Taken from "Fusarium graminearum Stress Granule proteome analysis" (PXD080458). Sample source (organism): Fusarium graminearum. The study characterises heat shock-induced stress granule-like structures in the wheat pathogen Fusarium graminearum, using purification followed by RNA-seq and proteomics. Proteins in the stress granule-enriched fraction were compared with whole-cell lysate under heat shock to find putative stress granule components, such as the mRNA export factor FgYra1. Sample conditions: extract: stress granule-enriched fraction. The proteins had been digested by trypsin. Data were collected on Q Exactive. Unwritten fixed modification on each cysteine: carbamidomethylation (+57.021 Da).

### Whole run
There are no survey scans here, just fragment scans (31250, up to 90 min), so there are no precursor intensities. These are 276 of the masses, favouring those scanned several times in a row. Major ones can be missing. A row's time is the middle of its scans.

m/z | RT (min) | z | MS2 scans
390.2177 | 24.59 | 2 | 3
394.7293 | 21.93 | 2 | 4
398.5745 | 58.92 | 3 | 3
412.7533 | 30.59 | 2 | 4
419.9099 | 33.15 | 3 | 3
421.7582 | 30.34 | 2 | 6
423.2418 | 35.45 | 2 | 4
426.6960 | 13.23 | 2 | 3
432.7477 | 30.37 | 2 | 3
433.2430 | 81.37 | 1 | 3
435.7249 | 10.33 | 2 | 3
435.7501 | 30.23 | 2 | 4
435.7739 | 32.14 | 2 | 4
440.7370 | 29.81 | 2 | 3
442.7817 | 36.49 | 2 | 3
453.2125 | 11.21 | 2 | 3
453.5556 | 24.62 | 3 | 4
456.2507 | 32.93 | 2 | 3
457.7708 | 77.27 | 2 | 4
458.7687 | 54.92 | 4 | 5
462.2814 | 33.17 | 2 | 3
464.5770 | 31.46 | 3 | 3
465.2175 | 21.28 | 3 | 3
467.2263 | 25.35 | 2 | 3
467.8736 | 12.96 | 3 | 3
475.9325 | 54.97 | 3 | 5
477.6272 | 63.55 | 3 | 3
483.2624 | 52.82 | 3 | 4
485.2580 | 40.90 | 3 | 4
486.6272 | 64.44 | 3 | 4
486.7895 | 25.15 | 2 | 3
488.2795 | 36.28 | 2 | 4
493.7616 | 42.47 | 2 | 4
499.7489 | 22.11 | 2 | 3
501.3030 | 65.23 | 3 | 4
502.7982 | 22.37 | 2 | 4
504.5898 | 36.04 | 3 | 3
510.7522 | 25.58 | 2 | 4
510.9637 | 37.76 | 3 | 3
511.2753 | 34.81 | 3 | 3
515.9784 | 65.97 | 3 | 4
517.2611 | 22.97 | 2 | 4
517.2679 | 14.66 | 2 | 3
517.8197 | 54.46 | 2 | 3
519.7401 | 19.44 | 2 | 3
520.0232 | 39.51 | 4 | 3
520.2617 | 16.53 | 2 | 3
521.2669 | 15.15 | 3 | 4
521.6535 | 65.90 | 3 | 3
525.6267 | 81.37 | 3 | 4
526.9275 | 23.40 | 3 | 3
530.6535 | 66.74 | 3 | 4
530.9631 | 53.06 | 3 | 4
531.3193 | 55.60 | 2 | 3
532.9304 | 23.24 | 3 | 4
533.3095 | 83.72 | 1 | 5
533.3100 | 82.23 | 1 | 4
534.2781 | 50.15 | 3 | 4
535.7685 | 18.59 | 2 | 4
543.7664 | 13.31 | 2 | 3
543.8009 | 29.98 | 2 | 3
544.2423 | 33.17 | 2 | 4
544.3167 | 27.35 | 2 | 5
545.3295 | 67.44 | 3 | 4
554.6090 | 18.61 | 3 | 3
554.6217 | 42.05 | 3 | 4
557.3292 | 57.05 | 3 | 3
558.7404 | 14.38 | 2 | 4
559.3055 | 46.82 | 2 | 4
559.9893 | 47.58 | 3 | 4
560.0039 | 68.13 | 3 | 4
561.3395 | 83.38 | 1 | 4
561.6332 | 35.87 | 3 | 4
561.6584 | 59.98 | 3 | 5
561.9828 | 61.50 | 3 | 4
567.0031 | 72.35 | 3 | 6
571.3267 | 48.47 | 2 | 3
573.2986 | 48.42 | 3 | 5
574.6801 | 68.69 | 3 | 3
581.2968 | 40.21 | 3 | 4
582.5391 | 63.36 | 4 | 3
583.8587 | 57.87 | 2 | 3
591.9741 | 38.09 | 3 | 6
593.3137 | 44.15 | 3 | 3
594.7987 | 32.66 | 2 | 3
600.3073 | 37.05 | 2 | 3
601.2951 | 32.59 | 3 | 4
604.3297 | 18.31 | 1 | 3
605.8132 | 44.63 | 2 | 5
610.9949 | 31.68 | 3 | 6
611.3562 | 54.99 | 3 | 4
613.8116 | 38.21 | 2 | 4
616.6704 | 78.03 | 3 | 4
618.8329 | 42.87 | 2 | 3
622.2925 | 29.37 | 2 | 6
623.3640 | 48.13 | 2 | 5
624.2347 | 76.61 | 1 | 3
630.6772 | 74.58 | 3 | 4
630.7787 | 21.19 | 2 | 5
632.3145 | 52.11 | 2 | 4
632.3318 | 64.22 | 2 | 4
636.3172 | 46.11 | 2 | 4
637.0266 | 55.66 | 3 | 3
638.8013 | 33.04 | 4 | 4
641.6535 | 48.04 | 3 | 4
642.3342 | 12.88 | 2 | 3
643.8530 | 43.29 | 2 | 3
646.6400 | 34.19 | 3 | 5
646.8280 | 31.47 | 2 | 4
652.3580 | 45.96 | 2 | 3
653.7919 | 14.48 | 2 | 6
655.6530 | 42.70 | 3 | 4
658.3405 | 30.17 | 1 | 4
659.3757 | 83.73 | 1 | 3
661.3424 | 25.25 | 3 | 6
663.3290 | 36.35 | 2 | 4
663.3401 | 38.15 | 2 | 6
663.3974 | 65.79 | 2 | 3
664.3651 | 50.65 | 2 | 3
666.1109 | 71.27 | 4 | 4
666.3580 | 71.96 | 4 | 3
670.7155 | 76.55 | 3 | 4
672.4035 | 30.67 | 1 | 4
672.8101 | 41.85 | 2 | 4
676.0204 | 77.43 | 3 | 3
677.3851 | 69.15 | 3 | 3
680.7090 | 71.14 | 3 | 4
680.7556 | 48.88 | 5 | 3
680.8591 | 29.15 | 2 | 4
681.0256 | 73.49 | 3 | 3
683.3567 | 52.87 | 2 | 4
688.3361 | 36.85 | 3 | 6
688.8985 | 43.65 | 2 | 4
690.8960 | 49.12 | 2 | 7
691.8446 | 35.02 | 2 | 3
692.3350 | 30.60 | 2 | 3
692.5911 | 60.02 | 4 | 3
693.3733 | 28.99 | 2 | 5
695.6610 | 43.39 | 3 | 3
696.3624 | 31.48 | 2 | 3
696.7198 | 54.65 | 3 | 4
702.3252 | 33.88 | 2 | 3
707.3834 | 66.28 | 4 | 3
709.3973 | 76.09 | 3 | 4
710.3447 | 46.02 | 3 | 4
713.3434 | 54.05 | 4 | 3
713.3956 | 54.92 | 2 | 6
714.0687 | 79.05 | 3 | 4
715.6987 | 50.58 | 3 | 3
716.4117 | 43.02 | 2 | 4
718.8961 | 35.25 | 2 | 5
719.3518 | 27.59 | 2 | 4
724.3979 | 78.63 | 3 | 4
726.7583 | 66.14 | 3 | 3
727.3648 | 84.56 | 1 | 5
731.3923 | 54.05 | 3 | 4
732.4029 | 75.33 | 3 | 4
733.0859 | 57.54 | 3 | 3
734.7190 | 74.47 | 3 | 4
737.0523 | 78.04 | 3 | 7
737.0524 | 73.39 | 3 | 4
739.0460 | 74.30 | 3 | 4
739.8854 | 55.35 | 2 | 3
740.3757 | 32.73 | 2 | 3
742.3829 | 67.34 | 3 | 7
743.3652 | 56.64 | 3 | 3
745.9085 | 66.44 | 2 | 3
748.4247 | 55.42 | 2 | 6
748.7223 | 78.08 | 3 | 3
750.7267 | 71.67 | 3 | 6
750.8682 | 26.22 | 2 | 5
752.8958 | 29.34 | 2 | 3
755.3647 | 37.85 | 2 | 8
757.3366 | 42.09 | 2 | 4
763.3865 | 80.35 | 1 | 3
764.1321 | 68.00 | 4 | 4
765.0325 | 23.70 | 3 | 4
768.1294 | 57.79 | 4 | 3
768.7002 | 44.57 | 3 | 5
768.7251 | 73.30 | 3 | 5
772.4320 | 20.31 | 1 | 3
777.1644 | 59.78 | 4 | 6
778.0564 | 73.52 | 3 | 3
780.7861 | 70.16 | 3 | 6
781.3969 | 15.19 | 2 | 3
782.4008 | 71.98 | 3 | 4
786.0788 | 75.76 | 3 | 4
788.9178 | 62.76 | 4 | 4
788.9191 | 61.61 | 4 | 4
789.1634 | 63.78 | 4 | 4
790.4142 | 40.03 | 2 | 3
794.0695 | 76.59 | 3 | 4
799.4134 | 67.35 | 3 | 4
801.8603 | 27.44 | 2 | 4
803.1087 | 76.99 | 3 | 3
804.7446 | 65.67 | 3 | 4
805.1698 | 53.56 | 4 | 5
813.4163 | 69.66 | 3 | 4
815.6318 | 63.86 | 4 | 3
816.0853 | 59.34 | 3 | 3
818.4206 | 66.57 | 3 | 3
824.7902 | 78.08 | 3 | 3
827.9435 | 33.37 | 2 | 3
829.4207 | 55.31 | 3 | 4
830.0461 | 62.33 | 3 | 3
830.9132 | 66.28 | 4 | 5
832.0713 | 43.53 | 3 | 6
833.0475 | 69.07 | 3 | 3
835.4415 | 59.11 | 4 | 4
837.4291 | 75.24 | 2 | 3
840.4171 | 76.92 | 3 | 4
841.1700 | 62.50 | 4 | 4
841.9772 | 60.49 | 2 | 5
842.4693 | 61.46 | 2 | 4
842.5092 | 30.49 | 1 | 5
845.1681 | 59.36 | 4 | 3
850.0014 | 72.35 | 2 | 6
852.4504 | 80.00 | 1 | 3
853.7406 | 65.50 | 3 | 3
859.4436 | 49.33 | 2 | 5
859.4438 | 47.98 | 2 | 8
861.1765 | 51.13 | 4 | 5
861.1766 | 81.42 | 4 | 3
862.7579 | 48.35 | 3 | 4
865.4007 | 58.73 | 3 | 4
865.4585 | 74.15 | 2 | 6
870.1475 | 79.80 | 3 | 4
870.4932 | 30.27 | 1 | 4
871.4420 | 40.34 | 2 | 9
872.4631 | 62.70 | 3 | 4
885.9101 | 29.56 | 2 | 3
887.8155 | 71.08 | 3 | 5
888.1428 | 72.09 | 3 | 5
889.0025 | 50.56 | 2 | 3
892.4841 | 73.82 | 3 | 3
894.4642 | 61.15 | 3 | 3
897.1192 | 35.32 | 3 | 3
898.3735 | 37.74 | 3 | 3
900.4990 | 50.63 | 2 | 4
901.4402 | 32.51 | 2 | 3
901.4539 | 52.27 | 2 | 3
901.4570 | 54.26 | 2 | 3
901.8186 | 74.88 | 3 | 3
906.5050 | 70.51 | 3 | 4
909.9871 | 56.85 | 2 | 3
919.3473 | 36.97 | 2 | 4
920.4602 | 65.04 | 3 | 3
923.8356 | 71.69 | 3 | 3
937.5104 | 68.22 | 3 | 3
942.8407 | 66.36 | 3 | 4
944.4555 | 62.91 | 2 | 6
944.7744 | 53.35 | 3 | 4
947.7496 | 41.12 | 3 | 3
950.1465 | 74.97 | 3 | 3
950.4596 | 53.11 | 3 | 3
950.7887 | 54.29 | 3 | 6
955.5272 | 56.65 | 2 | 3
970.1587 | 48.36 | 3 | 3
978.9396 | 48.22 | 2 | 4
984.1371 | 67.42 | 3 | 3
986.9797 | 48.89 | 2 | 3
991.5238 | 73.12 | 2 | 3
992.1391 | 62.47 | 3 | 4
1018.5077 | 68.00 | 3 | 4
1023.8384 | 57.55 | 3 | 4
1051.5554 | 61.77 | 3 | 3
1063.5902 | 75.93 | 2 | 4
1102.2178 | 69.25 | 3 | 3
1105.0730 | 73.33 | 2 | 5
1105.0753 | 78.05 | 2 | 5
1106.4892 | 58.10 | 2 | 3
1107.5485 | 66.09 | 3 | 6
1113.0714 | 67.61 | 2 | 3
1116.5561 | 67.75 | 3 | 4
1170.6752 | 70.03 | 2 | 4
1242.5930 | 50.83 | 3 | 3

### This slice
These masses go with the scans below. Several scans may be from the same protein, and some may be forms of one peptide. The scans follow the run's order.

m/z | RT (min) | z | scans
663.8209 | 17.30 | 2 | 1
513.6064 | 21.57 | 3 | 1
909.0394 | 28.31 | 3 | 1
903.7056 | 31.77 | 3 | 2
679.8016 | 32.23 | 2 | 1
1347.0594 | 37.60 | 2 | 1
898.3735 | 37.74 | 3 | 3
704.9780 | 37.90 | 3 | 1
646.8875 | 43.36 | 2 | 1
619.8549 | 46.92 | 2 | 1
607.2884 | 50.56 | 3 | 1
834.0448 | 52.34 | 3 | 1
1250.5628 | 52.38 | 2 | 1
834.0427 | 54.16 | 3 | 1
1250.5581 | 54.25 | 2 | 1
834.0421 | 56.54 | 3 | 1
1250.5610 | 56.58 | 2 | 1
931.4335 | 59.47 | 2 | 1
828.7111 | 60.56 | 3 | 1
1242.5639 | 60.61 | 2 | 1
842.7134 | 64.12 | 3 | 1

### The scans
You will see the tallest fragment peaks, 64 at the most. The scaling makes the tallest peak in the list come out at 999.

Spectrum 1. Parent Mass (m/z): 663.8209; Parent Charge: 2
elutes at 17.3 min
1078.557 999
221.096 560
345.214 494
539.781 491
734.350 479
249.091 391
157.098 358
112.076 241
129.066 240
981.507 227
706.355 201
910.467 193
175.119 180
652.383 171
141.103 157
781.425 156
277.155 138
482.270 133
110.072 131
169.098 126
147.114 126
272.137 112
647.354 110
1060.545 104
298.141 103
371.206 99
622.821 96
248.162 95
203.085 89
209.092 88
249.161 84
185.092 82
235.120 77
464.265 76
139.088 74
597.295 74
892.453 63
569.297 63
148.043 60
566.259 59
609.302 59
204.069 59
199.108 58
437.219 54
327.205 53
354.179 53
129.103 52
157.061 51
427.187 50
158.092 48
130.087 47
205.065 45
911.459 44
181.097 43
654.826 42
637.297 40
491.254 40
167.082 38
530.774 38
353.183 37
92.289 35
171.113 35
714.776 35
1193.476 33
Assigned peaks: nothing assigned
Possible identities: no peptide assigned

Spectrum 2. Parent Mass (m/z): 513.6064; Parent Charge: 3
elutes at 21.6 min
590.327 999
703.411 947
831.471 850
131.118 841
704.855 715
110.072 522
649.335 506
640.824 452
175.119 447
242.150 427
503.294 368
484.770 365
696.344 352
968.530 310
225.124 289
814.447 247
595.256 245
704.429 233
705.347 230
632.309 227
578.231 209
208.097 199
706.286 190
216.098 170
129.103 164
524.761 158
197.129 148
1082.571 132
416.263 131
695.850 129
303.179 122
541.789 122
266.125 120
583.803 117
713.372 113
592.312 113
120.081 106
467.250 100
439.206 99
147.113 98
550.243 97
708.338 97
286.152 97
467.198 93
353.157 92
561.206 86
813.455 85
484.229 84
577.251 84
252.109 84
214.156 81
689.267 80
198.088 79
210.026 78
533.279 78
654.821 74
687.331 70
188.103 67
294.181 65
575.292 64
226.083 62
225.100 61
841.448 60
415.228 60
Assigned peaks:
y1 175.119
y2 303.179
y3 416.263
y4 503.294
y5 590.327
y6 703.411
y7 831.471
y8 968.530
y8++ 484.770
y9 1082.571
y9++ 541.789
y10++ 592.312
y11++ 649.335
y12++ 713.372
b2 242.150
b6 708.338
y2-NH3 286.152
y7-H2O 813.455
y7-NH3 814.447
y9-NH3++ 533.279
y10-NH3++ 583.803
y11-NH3++ 640.824
y12-NH3++ 704.855
b2-NH3 225.124
a2 214.156
NT-CO internal 188.103
NT-H2O internal 198.088
NT internal 216.098
NH internal 252.109
HQ internal 266.125
TNH internal 353.157
NTNH internal 467.198
imm H 110.072
Possible identities:
#1 LQNTNHQLSSLQR, probability 99%
From: L-type lectin-like domain-containing protein (FUG_LOCUS477617, A0A2H3H0E8, Gibberella zeae)

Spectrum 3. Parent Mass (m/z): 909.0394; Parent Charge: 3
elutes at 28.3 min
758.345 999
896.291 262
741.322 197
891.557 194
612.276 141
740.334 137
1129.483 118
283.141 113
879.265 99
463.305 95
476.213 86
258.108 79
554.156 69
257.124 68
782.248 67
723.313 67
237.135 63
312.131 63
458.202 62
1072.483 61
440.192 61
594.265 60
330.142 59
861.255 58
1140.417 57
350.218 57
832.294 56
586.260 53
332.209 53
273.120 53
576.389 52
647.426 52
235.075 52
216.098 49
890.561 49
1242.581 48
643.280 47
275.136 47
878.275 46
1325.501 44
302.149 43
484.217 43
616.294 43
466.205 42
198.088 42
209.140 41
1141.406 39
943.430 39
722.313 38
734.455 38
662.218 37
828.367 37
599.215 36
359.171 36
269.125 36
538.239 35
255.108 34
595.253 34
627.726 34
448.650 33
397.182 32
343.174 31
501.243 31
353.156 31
Assigned peaks:
y2 275.136
y5 476.213
y8 758.345
y10 943.430
b2 235.075
b5 554.156
b8 782.248
b9 896.291
b11 1140.417
b14 1325.501
y2-H2O 257.124
y2-NH3 258.108
y5-H2O 458.202
y6-H2O 586.260
y7-H2O 643.280
y8-H2O 740.334
y8-NH3 741.322
b9-CH4SO 832.294
b9-H2O 878.275
b9-NH3 879.265
SQ-H2O internal 198.088
SQ internal 216.098
SGQ-H2O internal 255.108
SGQ internal 273.120
GQP internal 283.141
PFG internal 302.149
QGGS internal 330.142
NPF internal 359.171
PGQGG internal 397.182
PGQGGS internal 484.217
Possible identities:
#1 SM(+15.99)M(+15.99)GDGGNNPFGGAGGAGGASGQPGQGGSQQ, probability 90%
From: RING-CH-type domain-containing protein (MDCFG202_LOCUS389565, A0A9N8WV03, Gibberella zeae)

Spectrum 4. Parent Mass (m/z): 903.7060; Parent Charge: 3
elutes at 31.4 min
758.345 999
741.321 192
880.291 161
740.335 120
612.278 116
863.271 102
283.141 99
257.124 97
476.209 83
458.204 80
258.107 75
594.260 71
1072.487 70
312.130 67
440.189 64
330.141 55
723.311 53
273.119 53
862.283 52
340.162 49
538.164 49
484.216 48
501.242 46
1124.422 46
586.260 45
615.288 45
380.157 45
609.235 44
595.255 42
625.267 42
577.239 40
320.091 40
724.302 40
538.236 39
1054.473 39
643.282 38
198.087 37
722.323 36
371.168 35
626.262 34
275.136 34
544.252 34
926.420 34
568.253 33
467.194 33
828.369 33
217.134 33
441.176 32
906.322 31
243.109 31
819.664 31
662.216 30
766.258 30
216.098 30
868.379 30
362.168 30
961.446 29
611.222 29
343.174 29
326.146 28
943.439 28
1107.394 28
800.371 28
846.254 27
Assigned peaks:
y2 275.136
y3 362.168
y5 476.209
y8 758.345
y10 943.439
b5 538.164
b8 766.258
b9 880.291
b11 1124.422
y2-H2O 257.124
y2-NH3 258.107
y5-H2O 458.204
y6-H2O 586.260
y7-H2O 643.282
y8-H2O 740.335
y8-NH3 741.321
y9-H2O 868.379
b9-H2O 862.283
b9-NH3 863.271
b11-NH3 1107.394
SQ-H2O internal 198.087
SQ internal 216.098
GQG internal 243.109
SGQ internal 273.119
GQP internal 283.141
M(+15.99)GD internal 320.091
NNP internal 326.146
QGGS internal 330.141
GQPG internal 340.162
PGQGGS internal 484.216
Possible identities:
#1 SMM(+15.99)GDGGNNPFGGAGGAGGASGQPGQGGSQQ, probability 45%
#2 SM(+15.99)MGDGGNNPFGGAGGAGGASGQPGQGGSQQ, probability 40%
These differ only in where the modification sits.
From: RING-CH-type domain-containing protein (MDCFG202_LOCUS389565, A0A9N8WV03, Gibberella zeae)

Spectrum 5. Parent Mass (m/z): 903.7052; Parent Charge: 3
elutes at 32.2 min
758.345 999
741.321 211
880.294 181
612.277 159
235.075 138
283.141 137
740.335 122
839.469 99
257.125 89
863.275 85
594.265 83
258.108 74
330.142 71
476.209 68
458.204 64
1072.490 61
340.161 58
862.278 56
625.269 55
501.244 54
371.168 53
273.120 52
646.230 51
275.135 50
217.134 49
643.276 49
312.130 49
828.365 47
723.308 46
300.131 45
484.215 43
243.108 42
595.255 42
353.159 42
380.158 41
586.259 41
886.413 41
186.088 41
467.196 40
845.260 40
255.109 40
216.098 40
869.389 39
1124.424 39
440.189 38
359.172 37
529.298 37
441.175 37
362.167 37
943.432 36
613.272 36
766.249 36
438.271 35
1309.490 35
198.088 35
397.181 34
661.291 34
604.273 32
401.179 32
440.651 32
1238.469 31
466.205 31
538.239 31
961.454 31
Against scan 3, the neutral mass is about 16.00 Da lighter. Shared peaks include that scan's b2, y2, y5, y8 and y10. Shifted by that mass: that scan's b8 to 766.249, b9 to 880.294, b11 to 1124.424, b14 to 1309.490.
Assigned peaks:
y2 275.135
y3 362.167
y5 476.209
y6 604.273
y7 661.291
y8 758.345
y9 886.413
y10 943.432
b2 235.075
b8 766.249
b9 880.294
b11 1124.424
b13 1238.469
b14 1309.490
y2-H2O 257.125
y2-NH3 258.108
y4-H2O 401.179
y5-H2O 458.204
y6-H2O 586.259
y7-H2O 643.276
y8-H2O 740.335
y8-NH3 741.321
y9-NH3 869.389
b9-H2O 862.278
b9-NH3 863.275
GQ internal 186.088
SQ-H2O internal 198.088
SQ internal 216.098
GQG internal 243.108
SGQ-H2O internal 255.109
SGQ internal 273.120
GQP internal 283.141
GQGG internal 300.131
QGGS internal 330.142
GQPG internal 340.161
NPF internal 359.172
PGQGG internal 397.181
PGQGGS internal 484.215
Possible identities:
#1 SM(+15.99)MGDGGNNPFGGAGGAGGASGQPGQGGSQQ, probability 75%
#2 SMM(+15.99)GDGGNNPFGGAGGAGGASGQPGQGGSQQ, probability 10%
These differ only in where the modification sits.
From: RING-CH-type domain-containing protein (MDCFG202_LOCUS389565, A0A9N8WV03, Gibberella zeae)

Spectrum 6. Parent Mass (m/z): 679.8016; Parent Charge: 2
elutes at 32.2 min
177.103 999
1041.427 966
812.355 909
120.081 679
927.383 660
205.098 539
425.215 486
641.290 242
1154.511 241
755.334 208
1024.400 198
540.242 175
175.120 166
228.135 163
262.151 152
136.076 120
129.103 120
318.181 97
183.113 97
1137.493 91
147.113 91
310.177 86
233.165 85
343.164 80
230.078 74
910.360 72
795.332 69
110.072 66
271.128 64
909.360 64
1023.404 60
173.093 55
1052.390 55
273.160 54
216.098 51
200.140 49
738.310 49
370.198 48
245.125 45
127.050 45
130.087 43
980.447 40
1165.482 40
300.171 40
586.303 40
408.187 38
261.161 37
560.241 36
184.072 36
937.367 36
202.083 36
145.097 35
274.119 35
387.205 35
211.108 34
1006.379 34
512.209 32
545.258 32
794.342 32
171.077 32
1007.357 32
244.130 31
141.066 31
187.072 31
Assigned peaks:
y1 175.120
y2 262.151
y3 425.215
y4 540.242
y5 641.290
y6 755.334
y7 812.355
y8 927.383
y9 1041.427
y10 1154.511
b2 205.098
b3 318.181
y2-NH3 245.125
y3-NH3 408.187
y6-NH3 738.310
y7-H2O 794.342
y7-NH3 795.332
y8-NH3 910.360
y9-NH3 1024.400
y9-H2O++ 512.209
y10-NH3 1137.493
b3-H2O 300.171
a2 177.103
LN-CO internal 200.140
ND-CO internal 202.083
NT internal 216.098
LN internal 228.135
ND internal 230.078
FL-CO internal 233.165
FL internal 261.161
LND internal 343.164
imm F 120.081
imm Y 136.076
Possible identities:
#1 GFLNDGNTDYSR, probability 99%
From: L-type lectin-like domain-containing protein (FUG_LOCUS477617, A0A2H3H0E8, Gibberella zeae)

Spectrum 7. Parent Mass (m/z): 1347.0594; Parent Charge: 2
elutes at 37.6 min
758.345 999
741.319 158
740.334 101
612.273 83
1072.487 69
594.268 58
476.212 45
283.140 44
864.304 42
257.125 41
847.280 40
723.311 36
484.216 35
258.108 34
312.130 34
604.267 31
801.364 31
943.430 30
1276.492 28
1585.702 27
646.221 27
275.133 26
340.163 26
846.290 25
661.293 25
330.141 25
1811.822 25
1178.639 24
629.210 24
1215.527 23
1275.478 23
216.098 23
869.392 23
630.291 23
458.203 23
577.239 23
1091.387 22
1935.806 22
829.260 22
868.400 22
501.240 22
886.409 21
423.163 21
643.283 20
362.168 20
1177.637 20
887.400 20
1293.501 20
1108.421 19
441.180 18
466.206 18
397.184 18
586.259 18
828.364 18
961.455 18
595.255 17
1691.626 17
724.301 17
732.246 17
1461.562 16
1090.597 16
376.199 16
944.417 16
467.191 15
Relative to scan 3, the neutral mass is about 31.99 Da lighter. The peaks in common include scan 3's y2, y5, y8 and y10. Shifted by that mass: that scan's b9 to 864.304, b11 to 1108.421, b14 to 1293.501.
Assigned peaks:
y2 275.133
y3 362.168
y5 476.212
y6 604.267
y7 661.293
y8 758.345
y9 886.409
y10 943.430
y14 1215.527
y20 1585.702
b9 864.304
b11 1108.421
b14 1293.501
b23 1935.806
y2-H2O 257.125
y2-NH3 258.108
y5-H2O 458.203
y6-H2O 586.259
y7-H2O 643.283
y8-H2O 740.334
y8-NH3 741.319
y9-H2O 868.400
y9-NH3 869.392
y22-H2O 1811.822
b8-H2O 732.246
b9-H2O 846.290
b9-NH3 847.280
b11-NH3 1091.387
b14-H2O 1275.478
b14-NH3 1276.492
b17-NH3 1461.562
SQ internal 216.098
GQP internal 283.140
QGGS internal 330.141
GQPG internal 340.163
PGQGG internal 397.184
PGQGGS internal 484.216
Possible identities:
#1 SMMGDGGNNPFGGAGGAGGASGQPGQGGSQQ, probability 90%
From: RING-CH-type domain-containing protein (MDCFG202_LOCUS389565, A0A9N8WV03, Gibberella zeae)

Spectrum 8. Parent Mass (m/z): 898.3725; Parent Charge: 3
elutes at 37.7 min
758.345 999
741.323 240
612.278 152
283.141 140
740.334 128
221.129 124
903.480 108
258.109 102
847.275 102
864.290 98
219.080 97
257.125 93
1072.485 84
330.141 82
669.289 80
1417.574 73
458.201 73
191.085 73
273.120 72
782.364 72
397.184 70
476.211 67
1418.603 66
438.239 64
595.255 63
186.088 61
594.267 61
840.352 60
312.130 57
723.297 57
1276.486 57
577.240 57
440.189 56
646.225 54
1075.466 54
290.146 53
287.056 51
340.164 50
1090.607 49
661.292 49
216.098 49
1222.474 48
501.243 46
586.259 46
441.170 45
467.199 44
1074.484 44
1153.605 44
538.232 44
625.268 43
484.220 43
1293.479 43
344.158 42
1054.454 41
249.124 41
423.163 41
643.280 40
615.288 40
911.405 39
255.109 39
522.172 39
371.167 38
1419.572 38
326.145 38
Same neutral mass as scan 7, at another charge and at about the same time. The peaks in common include scan 7's b9, y5, y7 and y8.
Assigned peaks:
y5 476.211
y7 661.292
y8 758.345
b2 219.080
b5 522.172
b9 864.290
b13 1222.474
y2-H2O 257.125
y2-NH3 258.109
y3-H2O 344.158
y5-H2O 458.201
y6-H2O 586.259
y7-H2O 643.280
y8-H2O 740.334
y8-NH3 741.323
b9-NH3 847.275
b14-NH3 1276.486
a2 191.085
GQ internal 186.088
SQ internal 216.098
SGQ-H2O internal 255.109
SGQ internal 273.120
GQP internal 283.141
NNP internal 326.145
QGGS internal 330.141
GQPG internal 340.164
PGQGG internal 397.184
Possible identities:
#1 SMMGDGGNNPFGGAGGAGGASGQPGQGGSQQ, probability 90%
From: RING-CH-type domain-containing protein (MDCFG202_LOCUS389565, A0A9N8WV03, Gibberella zeae)

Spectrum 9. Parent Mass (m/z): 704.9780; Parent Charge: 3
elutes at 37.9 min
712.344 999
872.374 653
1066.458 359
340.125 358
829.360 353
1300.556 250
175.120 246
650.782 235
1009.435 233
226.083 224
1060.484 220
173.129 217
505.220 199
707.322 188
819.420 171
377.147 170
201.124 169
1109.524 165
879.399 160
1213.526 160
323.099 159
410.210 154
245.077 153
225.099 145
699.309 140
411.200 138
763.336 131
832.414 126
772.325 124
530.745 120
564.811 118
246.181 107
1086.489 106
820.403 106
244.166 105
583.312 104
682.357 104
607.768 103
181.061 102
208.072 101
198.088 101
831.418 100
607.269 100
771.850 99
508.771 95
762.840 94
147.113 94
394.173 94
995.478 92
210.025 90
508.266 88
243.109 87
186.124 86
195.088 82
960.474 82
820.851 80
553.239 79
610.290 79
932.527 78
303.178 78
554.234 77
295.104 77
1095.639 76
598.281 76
Assigned peaks:
y1 175.120
y5 712.344
y6 872.374
y7 1009.435
y7++ 505.220
y8 1066.458
y9 1213.526
y9++ 607.269
y10 1300.556
y10++ 650.782
y11++ 707.322
y12++ 771.850
y13++ 829.360
b2 243.109
y12-H2O++ 762.840
y12-NH3++ 763.336
y13-NH3++ 820.851
b2-H2O 225.099
b2-NH3 226.083
b3-NH3 340.125
b5-H2O 553.239
b10-H2O 1086.489
p-NH3+++ 699.309
LS-CO internal 173.129
GH internal 195.088
LS internal 201.124
DE internal 245.077
y9++ 13C 607.768
Possible identities:
#1 QNNVDELSFGHCPYNYR, probability 99%
From: L-type lectin-like domain-containing protein (FUG_LOCUS477617, A0A2H3H0E8, Gibberella zeae)

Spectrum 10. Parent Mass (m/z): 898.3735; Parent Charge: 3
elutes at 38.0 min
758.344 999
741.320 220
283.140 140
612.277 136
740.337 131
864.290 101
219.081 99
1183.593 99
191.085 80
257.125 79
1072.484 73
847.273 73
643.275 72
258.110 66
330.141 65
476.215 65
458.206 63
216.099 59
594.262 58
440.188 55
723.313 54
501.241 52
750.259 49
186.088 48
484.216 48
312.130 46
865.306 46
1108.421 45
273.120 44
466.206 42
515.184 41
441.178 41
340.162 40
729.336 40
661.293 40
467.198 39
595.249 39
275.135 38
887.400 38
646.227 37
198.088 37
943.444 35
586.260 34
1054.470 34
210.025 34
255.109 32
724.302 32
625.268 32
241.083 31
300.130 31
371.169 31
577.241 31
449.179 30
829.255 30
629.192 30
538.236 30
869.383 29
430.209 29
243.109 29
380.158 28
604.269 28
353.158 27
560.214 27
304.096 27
Same precursor as scan 8 and at about the same time. Shared peaks include that scan's b2, b9, y5, y7 and y8.
Assigned peaks:
y2 275.135
y5 476.215
y6 604.269
y7 661.293
y8 758.344
b2 219.081
b8 750.259
b9 864.290
b11 1108.421
y2-H2O 257.125
y2-NH3 258.110
y5-H2O 458.206
y6-H2O 586.260
y7-H2O 643.275
y8-H2O 740.337
y8-NH3 741.320
y9-NH3 869.383
b9-NH3 847.273
a2 191.085
GQ internal 186.088
SQ-H2O internal 198.088
SQ internal 216.099
GQG internal 243.109
SGQ-H2O internal 255.109
SGQ internal 273.120
GQP internal 283.140
GQGG internal 300.130
MGD internal 304.096
QGGS internal 330.141
GQPG internal 340.162
PFGGA internal 430.209
PGQGGS internal 484.216
Possible identities:
#1 SMMGDGGNNPFGGAGGAGGASGQPGQGGSQQ, probability 90%
From: RING-CH-type domain-containing protein (MDCFG202_LOCUS389565, A0A9N8WV03, Gibberella zeae)

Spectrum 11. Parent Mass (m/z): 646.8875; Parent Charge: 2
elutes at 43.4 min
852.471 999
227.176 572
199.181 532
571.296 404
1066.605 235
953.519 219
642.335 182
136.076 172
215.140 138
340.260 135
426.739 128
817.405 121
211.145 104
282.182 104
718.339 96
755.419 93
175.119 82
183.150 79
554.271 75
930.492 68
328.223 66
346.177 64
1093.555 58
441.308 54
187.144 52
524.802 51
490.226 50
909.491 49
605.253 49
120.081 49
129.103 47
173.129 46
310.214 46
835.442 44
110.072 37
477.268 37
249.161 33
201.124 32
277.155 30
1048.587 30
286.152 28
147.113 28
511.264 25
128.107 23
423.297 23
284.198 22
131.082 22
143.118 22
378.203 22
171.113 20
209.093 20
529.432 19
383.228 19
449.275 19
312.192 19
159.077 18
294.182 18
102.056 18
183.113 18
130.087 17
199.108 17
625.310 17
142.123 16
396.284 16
Assigned peaks:
y1 175.119
y5 571.296
y6 642.335
y7 755.419
y8 852.471
y8++ 426.739
y9 953.519
y9++ 477.268
y10 1066.605
b2 227.176
b3 340.260
b4 441.308
y2-NH3 286.152
y5-NH3 554.271
y6-NH3 625.310
y8-NH3 835.442
y10-H2O 1048.587
y10-H2O++ 524.802
b4-H2O 423.297
a2 199.181
TP-CO internal 171.113
PL-CO internal 183.150
LT-CO internal 187.144
TP internal 199.108
PL internal 211.145
LT internal 215.140
PLA internal 282.182
LTP-H2O internal 294.182
ILT-H2O internal 310.214
LTP internal 312.192
ILT internal 328.223
TPLA internal 383.228
Possible identities:
#1 IILTPLAPGNQR, probability 99%
From: L-type lectin-like domain-containing protein (FUG_LOCUS477617, A0A2H3H0E8, Gibberella zeae)

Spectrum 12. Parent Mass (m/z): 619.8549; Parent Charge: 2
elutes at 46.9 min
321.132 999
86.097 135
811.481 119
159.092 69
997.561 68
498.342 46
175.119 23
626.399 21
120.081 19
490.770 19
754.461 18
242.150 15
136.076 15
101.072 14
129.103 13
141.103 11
Assigned peaks:
y1 175.119
y4 498.342
y5 626.399
y6 754.461
y7 811.481
y8 997.561
b3 242.150
y8-NH3++ 490.770
a2 101.072
imm L/I 86.097
imm W 159.092
Possible identities:
#1 GAIWGQQPLLR, probability 99%
From: L-type lectin-like domain-containing protein (FUG_LOCUS477617, A0A2H3H0E8, Gibberella zeae)

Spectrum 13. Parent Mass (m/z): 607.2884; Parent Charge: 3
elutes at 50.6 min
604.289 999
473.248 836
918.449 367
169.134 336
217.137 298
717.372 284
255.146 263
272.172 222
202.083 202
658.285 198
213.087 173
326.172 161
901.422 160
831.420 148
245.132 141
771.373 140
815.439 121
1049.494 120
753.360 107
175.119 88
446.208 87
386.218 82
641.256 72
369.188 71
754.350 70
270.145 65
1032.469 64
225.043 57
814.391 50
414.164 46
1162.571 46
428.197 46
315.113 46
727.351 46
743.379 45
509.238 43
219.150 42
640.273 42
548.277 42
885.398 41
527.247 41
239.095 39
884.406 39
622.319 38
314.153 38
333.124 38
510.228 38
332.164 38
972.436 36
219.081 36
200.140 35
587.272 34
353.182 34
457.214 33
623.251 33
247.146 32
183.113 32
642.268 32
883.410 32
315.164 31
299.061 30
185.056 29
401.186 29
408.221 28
Assigned peaks:
y1 175.119
y2 272.172
y3 386.218
y4 473.248
y5 604.289
y6 717.372
y7 831.420
y8 918.449
y9 1049.494
y10 1162.571
b2 245.132
b3 332.164
b4 446.208
b6 658.285
b7 771.373
y2-NH3 255.146
y3-NH3 369.188
y7-NH3 814.391
y8-NH3 901.422
y9-NH3 1032.469
b3-H2O 314.153
b4-H2O 428.197
b6-H2O 640.273
b6-NH3 641.256
b7-H2O 753.360
b7-NH3 754.350
b8-H2O 884.406
a2 217.137
a7 743.379
SN internal 202.083
PD internal 213.087
MS internal 219.081
MSN-H2O internal 315.113
PDL internal 326.172
MSN internal 333.124
SNPD internal 414.164
PDLM internal 457.214
Possible identities:
#1 LMSNPDLMSNLMSNPR, probability 99%
From: RING-CH-type domain-containing protein (MDCFG202_LOCUS389565, A0A9N8WV03, Gibberella zeae)

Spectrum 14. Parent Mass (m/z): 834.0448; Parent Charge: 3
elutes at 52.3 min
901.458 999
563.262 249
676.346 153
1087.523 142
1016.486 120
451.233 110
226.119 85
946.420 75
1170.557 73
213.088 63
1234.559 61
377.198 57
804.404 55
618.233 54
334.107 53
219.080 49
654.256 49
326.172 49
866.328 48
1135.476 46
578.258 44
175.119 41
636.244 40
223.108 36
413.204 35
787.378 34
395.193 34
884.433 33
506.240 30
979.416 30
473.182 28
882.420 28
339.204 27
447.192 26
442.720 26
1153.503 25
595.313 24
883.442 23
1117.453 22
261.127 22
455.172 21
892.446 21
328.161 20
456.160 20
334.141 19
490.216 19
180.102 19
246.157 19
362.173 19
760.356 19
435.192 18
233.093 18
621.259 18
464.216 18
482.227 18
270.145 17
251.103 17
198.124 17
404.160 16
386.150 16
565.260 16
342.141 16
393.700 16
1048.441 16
Assigned peaks:
y1 175.119
y2 246.157
y3 377.198
y4 506.240
y5 563.262
y6 676.346
y7 804.404
y8 901.458
y8++ 451.233
y9 1016.486
y10 1087.523
y11 1234.559
b2 251.103
b7 654.256
b10 979.416
y7-NH3 787.378
y7-H2O++ 393.700
y8-H2O 883.442
y8-NH3 884.433
y8-NH3++ 442.720
y11-CH4SO 1170.557
b2-H2O 233.093
b3-H2O 334.141
b7-H2O 636.244
b11-H2O 1048.441
b12-H2O 1135.476
a2 223.108
PQ-CO internal 198.124
PD internal 213.088
M(+15.99)A internal 219.080
PQ internal 226.119
LM(+15.99) internal 261.127
PDL internal 326.172
M(+15.99)AD internal 334.107
PQI internal 339.204
PDLS internal 413.204
SSLM(+15.99) internal 435.192
LM(+15.99)AD internal 447.192
Possible identities:
#1 YSTGGGMPDLSSLM(+15.99)ADPQIGEMAR, probability 99%
From: RING-CH-type domain-containing protein (MDCFG202_LOCUS389565, A0A9N8WV03, Gibberella zeae)

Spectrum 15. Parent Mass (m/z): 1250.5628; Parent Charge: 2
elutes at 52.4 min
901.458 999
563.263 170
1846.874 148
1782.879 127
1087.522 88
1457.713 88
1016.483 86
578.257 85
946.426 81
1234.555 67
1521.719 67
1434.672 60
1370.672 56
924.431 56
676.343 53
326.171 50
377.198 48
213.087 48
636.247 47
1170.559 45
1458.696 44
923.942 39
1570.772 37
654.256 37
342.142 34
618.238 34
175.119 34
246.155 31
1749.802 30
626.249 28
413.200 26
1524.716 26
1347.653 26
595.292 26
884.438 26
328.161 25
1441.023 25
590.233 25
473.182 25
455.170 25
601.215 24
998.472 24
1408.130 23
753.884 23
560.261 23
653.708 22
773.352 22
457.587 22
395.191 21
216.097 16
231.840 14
The same neutral mass as scan 14, in a different charge state and at about the same time. The peaks in common include scan 14's y2, y3, y5, y6, y8, y9, y10 and y11.
Assigned peaks:
y1 175.119
y2 246.155
y3 377.198
y5 563.263
y6 676.343
y8 901.458
y9 1016.483
y10 1087.522
y11 1234.555
y12 1347.653
y13 1434.672
y14 1521.719
y16 1749.802
y17 1846.874
y17++ 923.942
b7 654.256
y8-NH3 884.438
y9-H2O 998.472
y11-CH4SO 1170.559
y13-CH4SO 1370.672
y14-CH4SO 1457.713
y17-CH4SO 1782.879
b7-H2O 636.247
PD internal 213.087
TGG internal 216.097
PDL internal 326.171
Possible identities:
#1 YSTGGGMPDLSSLM(+15.99)ADPQIGEMAR, probability 99%
From: RING-CH-type domain-containing protein (MDCFG202_LOCUS389565, A0A9N8WV03, Gibberella zeae)

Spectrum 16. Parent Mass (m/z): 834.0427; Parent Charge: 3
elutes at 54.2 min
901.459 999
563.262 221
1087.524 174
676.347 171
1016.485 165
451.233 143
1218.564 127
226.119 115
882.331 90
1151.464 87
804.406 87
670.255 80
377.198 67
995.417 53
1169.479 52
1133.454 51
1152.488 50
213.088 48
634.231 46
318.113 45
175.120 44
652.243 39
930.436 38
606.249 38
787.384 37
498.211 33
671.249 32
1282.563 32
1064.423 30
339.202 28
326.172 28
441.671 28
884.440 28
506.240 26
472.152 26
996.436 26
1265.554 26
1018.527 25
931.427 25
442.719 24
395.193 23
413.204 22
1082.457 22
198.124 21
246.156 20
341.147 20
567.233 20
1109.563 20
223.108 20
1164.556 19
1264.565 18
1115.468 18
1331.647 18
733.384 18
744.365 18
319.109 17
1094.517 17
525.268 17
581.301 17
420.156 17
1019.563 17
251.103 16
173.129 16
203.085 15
Same neutral mass as scan 15, at another charge, but 2 min later. A modification may sit on another residue here, which would move the fragments between the two sites. Recurring here: that scan's y1, y2, y3, y5, y6, y8, y9 and y10.
Assigned peaks:
y1 175.120
y2 246.156
y3 377.198
y4 506.240
y5 563.262
y6 676.347
y7 804.406
y8 901.459
y8++ 451.233
y9 1016.485
y10 1087.524
y11 1218.564
y12 1331.647
b2 251.103
b7 670.255
b9 882.331
b10 995.417
b11 1082.457
b12 1169.479
b13 1282.563
y7-NH3 787.384
y8-NH3 884.440
y8-NH3++ 442.719
b7-CH4SO 606.249
b7-H2O 652.243
b12-H2O 1151.464
b13-H2O 1264.565
a2 223.108
PQ-CO internal 198.124
MA internal 203.085
PD internal 213.088
PQ internal 226.119
MAD internal 318.113
GGGM(+15.99) internal 319.109
PDL internal 326.172
PQI internal 339.202
DPQ internal 341.147
PDLS internal 413.204
PQIGE internal 525.268
Possible identities:
#1 YSTGGGM(+15.99)PDLSSLMADPQIGEMAR, probability 99%
From: RING-CH-type domain-containing protein (MDCFG202_LOCUS389565, A0A9N8WV03, Gibberella zeae)

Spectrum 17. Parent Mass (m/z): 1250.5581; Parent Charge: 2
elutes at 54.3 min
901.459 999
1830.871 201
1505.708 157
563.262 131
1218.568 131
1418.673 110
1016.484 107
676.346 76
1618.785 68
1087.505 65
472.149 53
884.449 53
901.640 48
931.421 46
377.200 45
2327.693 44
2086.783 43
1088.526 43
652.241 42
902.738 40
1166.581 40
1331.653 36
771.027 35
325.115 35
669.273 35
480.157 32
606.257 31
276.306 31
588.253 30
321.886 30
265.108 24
Same neutral mass as scan 16, in a different charge state and at about the same time. Shared peaks include scan 16's y3, y5, y6, y8, y9, y10, y11 and y12.
Assigned peaks:
y3 377.200
y5 563.262
y6 676.346
y8 901.459
y9 1016.484
y10 1087.505
y11 1218.568
y12 1331.653
y13 1418.673
y14 1505.708
y15 1618.785
y17 1830.871
b7-H2O 652.241
b10-CH4SO 931.421
Possible identities:
#1 YSTGGGM(+15.99)PDLSSLMADPQIGEMAR, probability 99%
From: RING-CH-type domain-containing protein (MDCFG202_LOCUS389565, A0A9N8WV03, Gibberella zeae)

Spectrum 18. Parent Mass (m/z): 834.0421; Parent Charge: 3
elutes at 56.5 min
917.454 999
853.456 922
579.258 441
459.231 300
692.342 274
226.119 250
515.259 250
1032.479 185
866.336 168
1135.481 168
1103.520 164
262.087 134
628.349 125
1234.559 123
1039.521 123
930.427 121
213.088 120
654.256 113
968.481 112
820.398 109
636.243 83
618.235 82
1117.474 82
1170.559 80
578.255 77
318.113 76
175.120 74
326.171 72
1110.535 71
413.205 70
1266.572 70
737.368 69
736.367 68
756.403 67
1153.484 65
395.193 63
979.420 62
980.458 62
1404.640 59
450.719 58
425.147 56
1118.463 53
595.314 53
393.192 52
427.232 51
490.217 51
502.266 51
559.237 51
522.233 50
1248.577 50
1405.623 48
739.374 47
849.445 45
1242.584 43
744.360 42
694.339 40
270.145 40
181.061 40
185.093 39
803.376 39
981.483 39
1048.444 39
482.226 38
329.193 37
Same neutral mass as scan 15, in a different charge state, but 4 min later. A modification may sit on another residue here, which would move the fragments between the two sites. The peaks in common include that scan's b7, y1 and y11.
Assigned peaks:
y1 175.120
y3 393.192
y4 522.233
y5 579.258
y6 692.342
y7 820.398
y8 917.454
y8++ 459.231
y9 1032.479
y10 1103.520
y11 1234.559
b7 654.256
b9 866.336
b10 979.420
b12 1153.484
b13 1266.572
y3-CH4SO 329.193
y5-CH4SO 515.259
y7-CH4SO 756.403
y7-NH3 803.376
y8-CH4SO 853.456
y8-CH4SO++ 427.232
y8-NH3++ 450.719
y9-CH4SO 968.481
y10-CH4SO 1039.521
y11-CH4SO 1170.559
y18-H2O++ 980.458
b7-H2O 636.243
b11-H2O 1048.444
b12-H2O 1135.481
PD-CO internal 185.093
PD internal 213.088
PQ internal 226.119
MAD internal 318.113
PDL internal 326.171
PDLS internal 413.205
Possible identities:
#1 YSTGGGMPDLSSLMADPQIGEM(+15.99)AR, probability 99%
From: RING-CH-type domain-containing protein (MDCFG202_LOCUS389565, A0A9N8WV03, Gibberella zeae)

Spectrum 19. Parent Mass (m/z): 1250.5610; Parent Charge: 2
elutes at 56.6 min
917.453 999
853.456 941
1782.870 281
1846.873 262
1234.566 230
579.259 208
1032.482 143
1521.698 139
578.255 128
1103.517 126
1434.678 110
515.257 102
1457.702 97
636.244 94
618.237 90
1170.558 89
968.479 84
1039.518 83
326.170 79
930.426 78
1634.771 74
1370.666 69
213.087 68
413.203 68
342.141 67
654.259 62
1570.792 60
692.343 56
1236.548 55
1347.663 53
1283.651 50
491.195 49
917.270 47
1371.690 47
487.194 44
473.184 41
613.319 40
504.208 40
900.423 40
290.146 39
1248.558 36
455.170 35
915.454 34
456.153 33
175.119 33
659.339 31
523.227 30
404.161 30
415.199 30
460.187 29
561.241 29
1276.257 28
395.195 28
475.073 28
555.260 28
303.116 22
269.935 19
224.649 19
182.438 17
The same neutral mass as scan 18, at another charge and at about the same time. Shared peaks include scan 18's b7, y1, y5, y6, y8, y9, y10 and y11.
Assigned peaks:
y1 175.119
y5 579.259
y6 692.343
y8 917.453
y9 1032.482
y10 1103.517
y11 1234.566
y13 1434.678
y14 1521.698
y17 1846.873
b7 654.259
y5-CH4SO 515.257
y5-H2O 561.241
y8-CH4SO 853.456
y8-NH3 900.423
y9-CH4SO 968.479
y10-CH4SO 1039.518
y11-CH4SO 1170.558
y12-CH4SO 1283.651
y14-CH4SO 1457.702
y15-CH4SO 1570.792
y17-CH4SO 1782.870
b7-H2O 636.244
b13-H2O 1248.558
PD internal 213.087
GGGM internal 303.116
PDL internal 326.170
PDLS internal 413.203
PDLSSL internal 613.319
Possible identities:
#1 YSTGGGMPDLSSLMADPQIGEM(+15.99)AR, probability 99%
From: RING-CH-type domain-containing protein (MDCFG202_LOCUS389565, A0A9N8WV03, Gibberella zeae)

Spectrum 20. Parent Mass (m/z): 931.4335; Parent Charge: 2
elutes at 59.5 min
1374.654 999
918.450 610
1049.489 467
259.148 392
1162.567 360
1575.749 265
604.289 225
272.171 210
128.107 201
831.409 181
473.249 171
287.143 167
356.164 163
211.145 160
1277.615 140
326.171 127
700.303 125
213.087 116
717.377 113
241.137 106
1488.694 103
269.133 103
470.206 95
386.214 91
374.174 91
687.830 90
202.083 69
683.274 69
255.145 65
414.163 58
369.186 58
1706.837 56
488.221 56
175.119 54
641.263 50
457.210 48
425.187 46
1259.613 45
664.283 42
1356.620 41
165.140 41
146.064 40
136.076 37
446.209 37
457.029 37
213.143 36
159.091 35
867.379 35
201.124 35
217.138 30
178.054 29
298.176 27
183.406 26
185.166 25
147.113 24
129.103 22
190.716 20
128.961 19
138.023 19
Against scan 13, the neutral mass is about 42.01 Da heavier. Recurring here: that scan's y3, y4, y5, y6, y7, y8, y9 and y10. Shifted by that mass: that scan's b2 to 287.143, b3 to 374.174, b4 to 488.221, b6 to 700.303.
Assigned peaks:
y1 175.119
y2 272.171
y3 386.214
y4 473.249
y5 604.289
y6 717.377
y7 831.409
y8 918.450
y9 1049.489
y10 1162.567
y11 1277.615
y12 1374.654
y12++ 687.830
y13 1488.694
y14 1575.749
b2 287.143
b3 374.174
b4 488.221
b6 700.303
y2-NH3 255.145
y3-NH3 369.186
y12-H2O 1356.620
b2-H2O 269.133
b3-H2O 356.164
b4-H2O 470.206
b6-NH3 683.274
a2 259.148
SN internal 202.083
PD internal 213.087
PDL internal 326.171
SNPD internal 414.163
LMSN internal 446.209
PDLM internal 457.210
Possible identities:
#1 (+26.02)-LM(+15.99)SNPDLMSNLMSNPR, probability 85%
#2 something else, probability 15%
From: RING-CH-type domain-containing protein (MDCFG202_LOCUS389565, A0A9N8WV03, Gibberella zeae)

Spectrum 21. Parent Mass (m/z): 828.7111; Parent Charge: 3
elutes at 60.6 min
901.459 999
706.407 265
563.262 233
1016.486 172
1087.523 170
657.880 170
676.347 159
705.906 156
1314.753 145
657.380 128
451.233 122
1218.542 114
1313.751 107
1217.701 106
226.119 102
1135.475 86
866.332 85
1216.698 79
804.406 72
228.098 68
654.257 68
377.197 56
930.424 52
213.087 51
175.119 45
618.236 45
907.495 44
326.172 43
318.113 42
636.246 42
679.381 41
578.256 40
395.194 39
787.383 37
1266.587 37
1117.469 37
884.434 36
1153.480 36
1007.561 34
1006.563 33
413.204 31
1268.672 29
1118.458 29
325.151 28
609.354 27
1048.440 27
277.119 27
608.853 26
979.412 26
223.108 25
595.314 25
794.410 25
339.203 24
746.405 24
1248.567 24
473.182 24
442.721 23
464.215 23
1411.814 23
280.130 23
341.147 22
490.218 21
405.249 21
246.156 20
Compared with scan 17, this peptide measures about 15.99 Da lighter. Shared peaks include that scan's y3, y5, y6, y8, y9 and y10.
Assigned peaks:
y1 175.119
y2 246.156
y3 377.197
y5 563.262
y6 676.347
y7 804.406
y8 901.459
y8++ 451.233
y9 1016.486
y10 1087.523
b7 654.257
b9 866.332
b10 979.412
b12 1153.480
y7-NH3 787.383
y8-NH3 884.434
y8-NH3++ 442.721
b7-H2O 636.246
b11-H2O 1048.440
b12-H2O 1135.475
b13-H2O 1248.567
a2 223.108
PD internal 213.087
PQ internal 226.119
MAD internal 318.113
PDL internal 326.172
PQI internal 339.203
DPQ internal 341.147
PDLS internal 413.204
Possible identities:
#1 YSTGGGMPDLSSLMADPQIGEMAR, probability 99%
From: RING-CH-type domain-containing protein (MDCFG202_LOCUS389565, A0A9N8WV03, Gibberella zeae)

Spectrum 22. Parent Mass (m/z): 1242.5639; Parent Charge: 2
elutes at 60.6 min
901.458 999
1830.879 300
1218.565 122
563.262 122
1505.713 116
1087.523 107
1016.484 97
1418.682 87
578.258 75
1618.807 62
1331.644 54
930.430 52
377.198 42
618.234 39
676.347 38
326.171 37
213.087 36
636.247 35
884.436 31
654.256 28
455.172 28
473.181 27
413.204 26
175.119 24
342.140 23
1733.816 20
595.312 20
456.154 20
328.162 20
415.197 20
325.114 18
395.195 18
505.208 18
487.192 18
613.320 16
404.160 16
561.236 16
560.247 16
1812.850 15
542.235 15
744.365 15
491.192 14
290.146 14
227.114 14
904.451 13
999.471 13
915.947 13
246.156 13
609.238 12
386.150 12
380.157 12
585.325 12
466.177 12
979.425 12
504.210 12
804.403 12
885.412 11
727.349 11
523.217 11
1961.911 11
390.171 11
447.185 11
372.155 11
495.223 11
Same neutral mass as scan 21, at another charge and at about the same time. Shared peaks include scan 21's y2, y3, y5, y6, y7, y8, y9 and y10.
Assigned peaks:
y1 175.119
y2 246.156
y3 377.198
y5 563.262
y6 676.347
y7 804.403
y8 901.458
y9 1016.484
y10 1087.523
y11 1218.565
y12 1331.644
y13 1418.682
y14 1505.713
y15 1618.807
y16 1733.816
y17 1830.879
y17++ 915.947
y18 1961.911
b6 523.217
b7 654.256
b10 979.425
y8-NH3 884.436
b6-H2O 505.208
b7-H2O 636.247
a6 495.223
PD internal 213.087
PDL internal 326.171
PDLS internal 413.204
PDLSSL internal 613.320
Possible identities:
#1 YSTGGGMPDLSSLMADPQIGEMAR, probability 99%
From: RING-CH-type domain-containing protein (MDCFG202_LOCUS389565, A0A9N8WV03, Gibberella zeae)

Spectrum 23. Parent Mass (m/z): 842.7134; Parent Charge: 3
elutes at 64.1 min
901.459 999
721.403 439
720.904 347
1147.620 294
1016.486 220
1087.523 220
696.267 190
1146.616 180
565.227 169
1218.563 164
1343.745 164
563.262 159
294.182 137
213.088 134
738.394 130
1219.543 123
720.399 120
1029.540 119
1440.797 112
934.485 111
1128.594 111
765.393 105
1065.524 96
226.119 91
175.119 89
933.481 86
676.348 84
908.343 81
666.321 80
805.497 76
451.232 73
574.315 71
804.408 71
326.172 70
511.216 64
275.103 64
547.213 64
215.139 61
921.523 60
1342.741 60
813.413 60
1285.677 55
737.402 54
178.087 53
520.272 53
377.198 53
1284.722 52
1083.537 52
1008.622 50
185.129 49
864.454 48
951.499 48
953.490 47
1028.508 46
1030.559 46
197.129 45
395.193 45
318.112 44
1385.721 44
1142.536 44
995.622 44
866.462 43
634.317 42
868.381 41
Relative to scan 22, the neutral mass is about 42.01 Da heavier. The peaks in common include that scan's y3, y5, y6, y7, y8, y9, y10 and y11. Shifted by that mass: that scan's b6 to 565.227, b7 to 696.267.
Assigned peaks:
y1 175.119
y3 377.198
y5 563.262
y6 676.348
y7 804.408
y8 901.459
y8++ 451.232
y9 1016.486
y10 1087.523
y11 1218.563
y12++ 666.321
b6 565.227
b7 696.267
b9 908.343
b2-H2O 275.103
b6-H2O 547.213
a1 178.087
MAD internal 318.112
PDL internal 326.172
Possible identities:
#1 (+42.01)-YSTGGGMPDLSSLMADPQIGEMAR, probability 85%
#2 something else, probability 15%
From: RING-CH-type domain-containing protein (MDCFG202_LOCUS389565, A0A9N8WV03, Gibberella zeae)

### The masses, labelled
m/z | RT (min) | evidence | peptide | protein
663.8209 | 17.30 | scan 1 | unassigned | -
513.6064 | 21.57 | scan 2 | LQNTNHQLSSLQR | L-type lectin-like domain-containing protein (A0A2H3H0E8)
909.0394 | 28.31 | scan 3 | SM(+15.99)M(+15.99)GDGGNNPFGGAGGAGGASGQPGQGGSQQ | RING-CH-type domain-containing protein (A0A9N8WV03)
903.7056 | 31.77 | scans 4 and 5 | SM(+15.99)MGDGGNNPFGGAGGAGGASGQPGQGGSQQ (site uncertain) | RING-CH-type domain-containing protein (A0A9N8WV03)
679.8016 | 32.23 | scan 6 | GFLNDGNTDYSR | L-type lectin-like domain-containing protein (A0A2H3H0E8)
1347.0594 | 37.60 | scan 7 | SMMGDGGNNPFGGAGGAGGASGQPGQGGSQQ | RING-CH-type domain-containing protein (A0A9N8WV03)
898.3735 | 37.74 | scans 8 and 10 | SMMGDGGNNPFGGAGGAGGASGQPGQGGSQQ | RING-CH-type domain-containing protein (A0A9N8WV03)
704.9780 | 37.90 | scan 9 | QNNVDELSFGHCPYNYR | L-type lectin-like domain-containing protein (A0A2H3H0E8)
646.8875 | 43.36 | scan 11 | IILTPLAPGNQR | L-type lectin-like domain-containing protein (A0A2H3H0E8)
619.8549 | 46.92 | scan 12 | GAIWGQQPLLR | L-type lectin-like domain-containing protein (A0A2H3H0E8)
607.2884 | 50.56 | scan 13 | LMSNPDLMSNLMSNPR | RING-CH-type domain-containing protein (A0A9N8WV03)
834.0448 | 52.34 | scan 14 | YSTGGGMPDLSSLM(+15.99)ADPQIGEMAR | RING-CH-type domain-containing protein (A0A9N8WV03)
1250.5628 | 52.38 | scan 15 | YSTGGGMPDLSSLM(+15.99)ADPQIGEMAR | RING-CH-type domain-containing protein (A0A9N8WV03)
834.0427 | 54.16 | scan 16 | YSTGGGM(+15.99)PDLSSLMADPQIGEMAR | RING-CH-type domain-containing protein (A0A9N8WV03)
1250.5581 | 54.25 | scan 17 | YSTGGGM(+15.99)PDLSSLMADPQIGEMAR | RING-CH-type domain-containing protein (A0A9N8WV03)
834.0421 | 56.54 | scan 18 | YSTGGGMPDLSSLMADPQIGEM(+15.99)AR | RING-CH-type domain-containing protein (A0A9N8WV03)
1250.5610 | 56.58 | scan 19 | YSTGGGMPDLSSLMADPQIGEM(+15.99)AR | RING-CH-type domain-containing protein (A0A9N8WV03)
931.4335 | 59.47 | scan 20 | (+26.02)-LM(+15.99)SNPDLMSNLMSNPR | RING-CH-type domain-containing protein (A0A9N8WV03)
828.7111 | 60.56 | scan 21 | YSTGGGMPDLSSLMADPQIGEMAR | RING-CH-type domain-containing protein (A0A9N8WV03)
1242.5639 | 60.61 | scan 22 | YSTGGGMPDLSSLMADPQIGEMAR | RING-CH-type domain-containing protein (A0A9N8WV03)
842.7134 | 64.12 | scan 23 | (+42.01)-YSTGGGMPDLSSLMADPQIGEMAR | RING-CH-type domain-containing protein (A0A9N8WV03)

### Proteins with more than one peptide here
- Scans 2, 6, 9, 11 and 12: 5 peptides of L-type lectin-like domain-containing protein (FUG_LOCUS477617, A0A2H3H0E8, Gibberella zeae). These scans cover residues 61-83, 146-174 and 308-320 of its 440 residues.
- Scans 3, 4, 5, 7, 8, 10, 13, 14, 15, 16, 17, 18, 19, 20, 21, 22 and 23: 3 peptides of RING-CH-type domain-containing protein (MDCFG202_LOCUS389565, A0A9N8WV03, Gibberella zeae). These scans cover residues 846-861 and 869-923 of its 923 residues.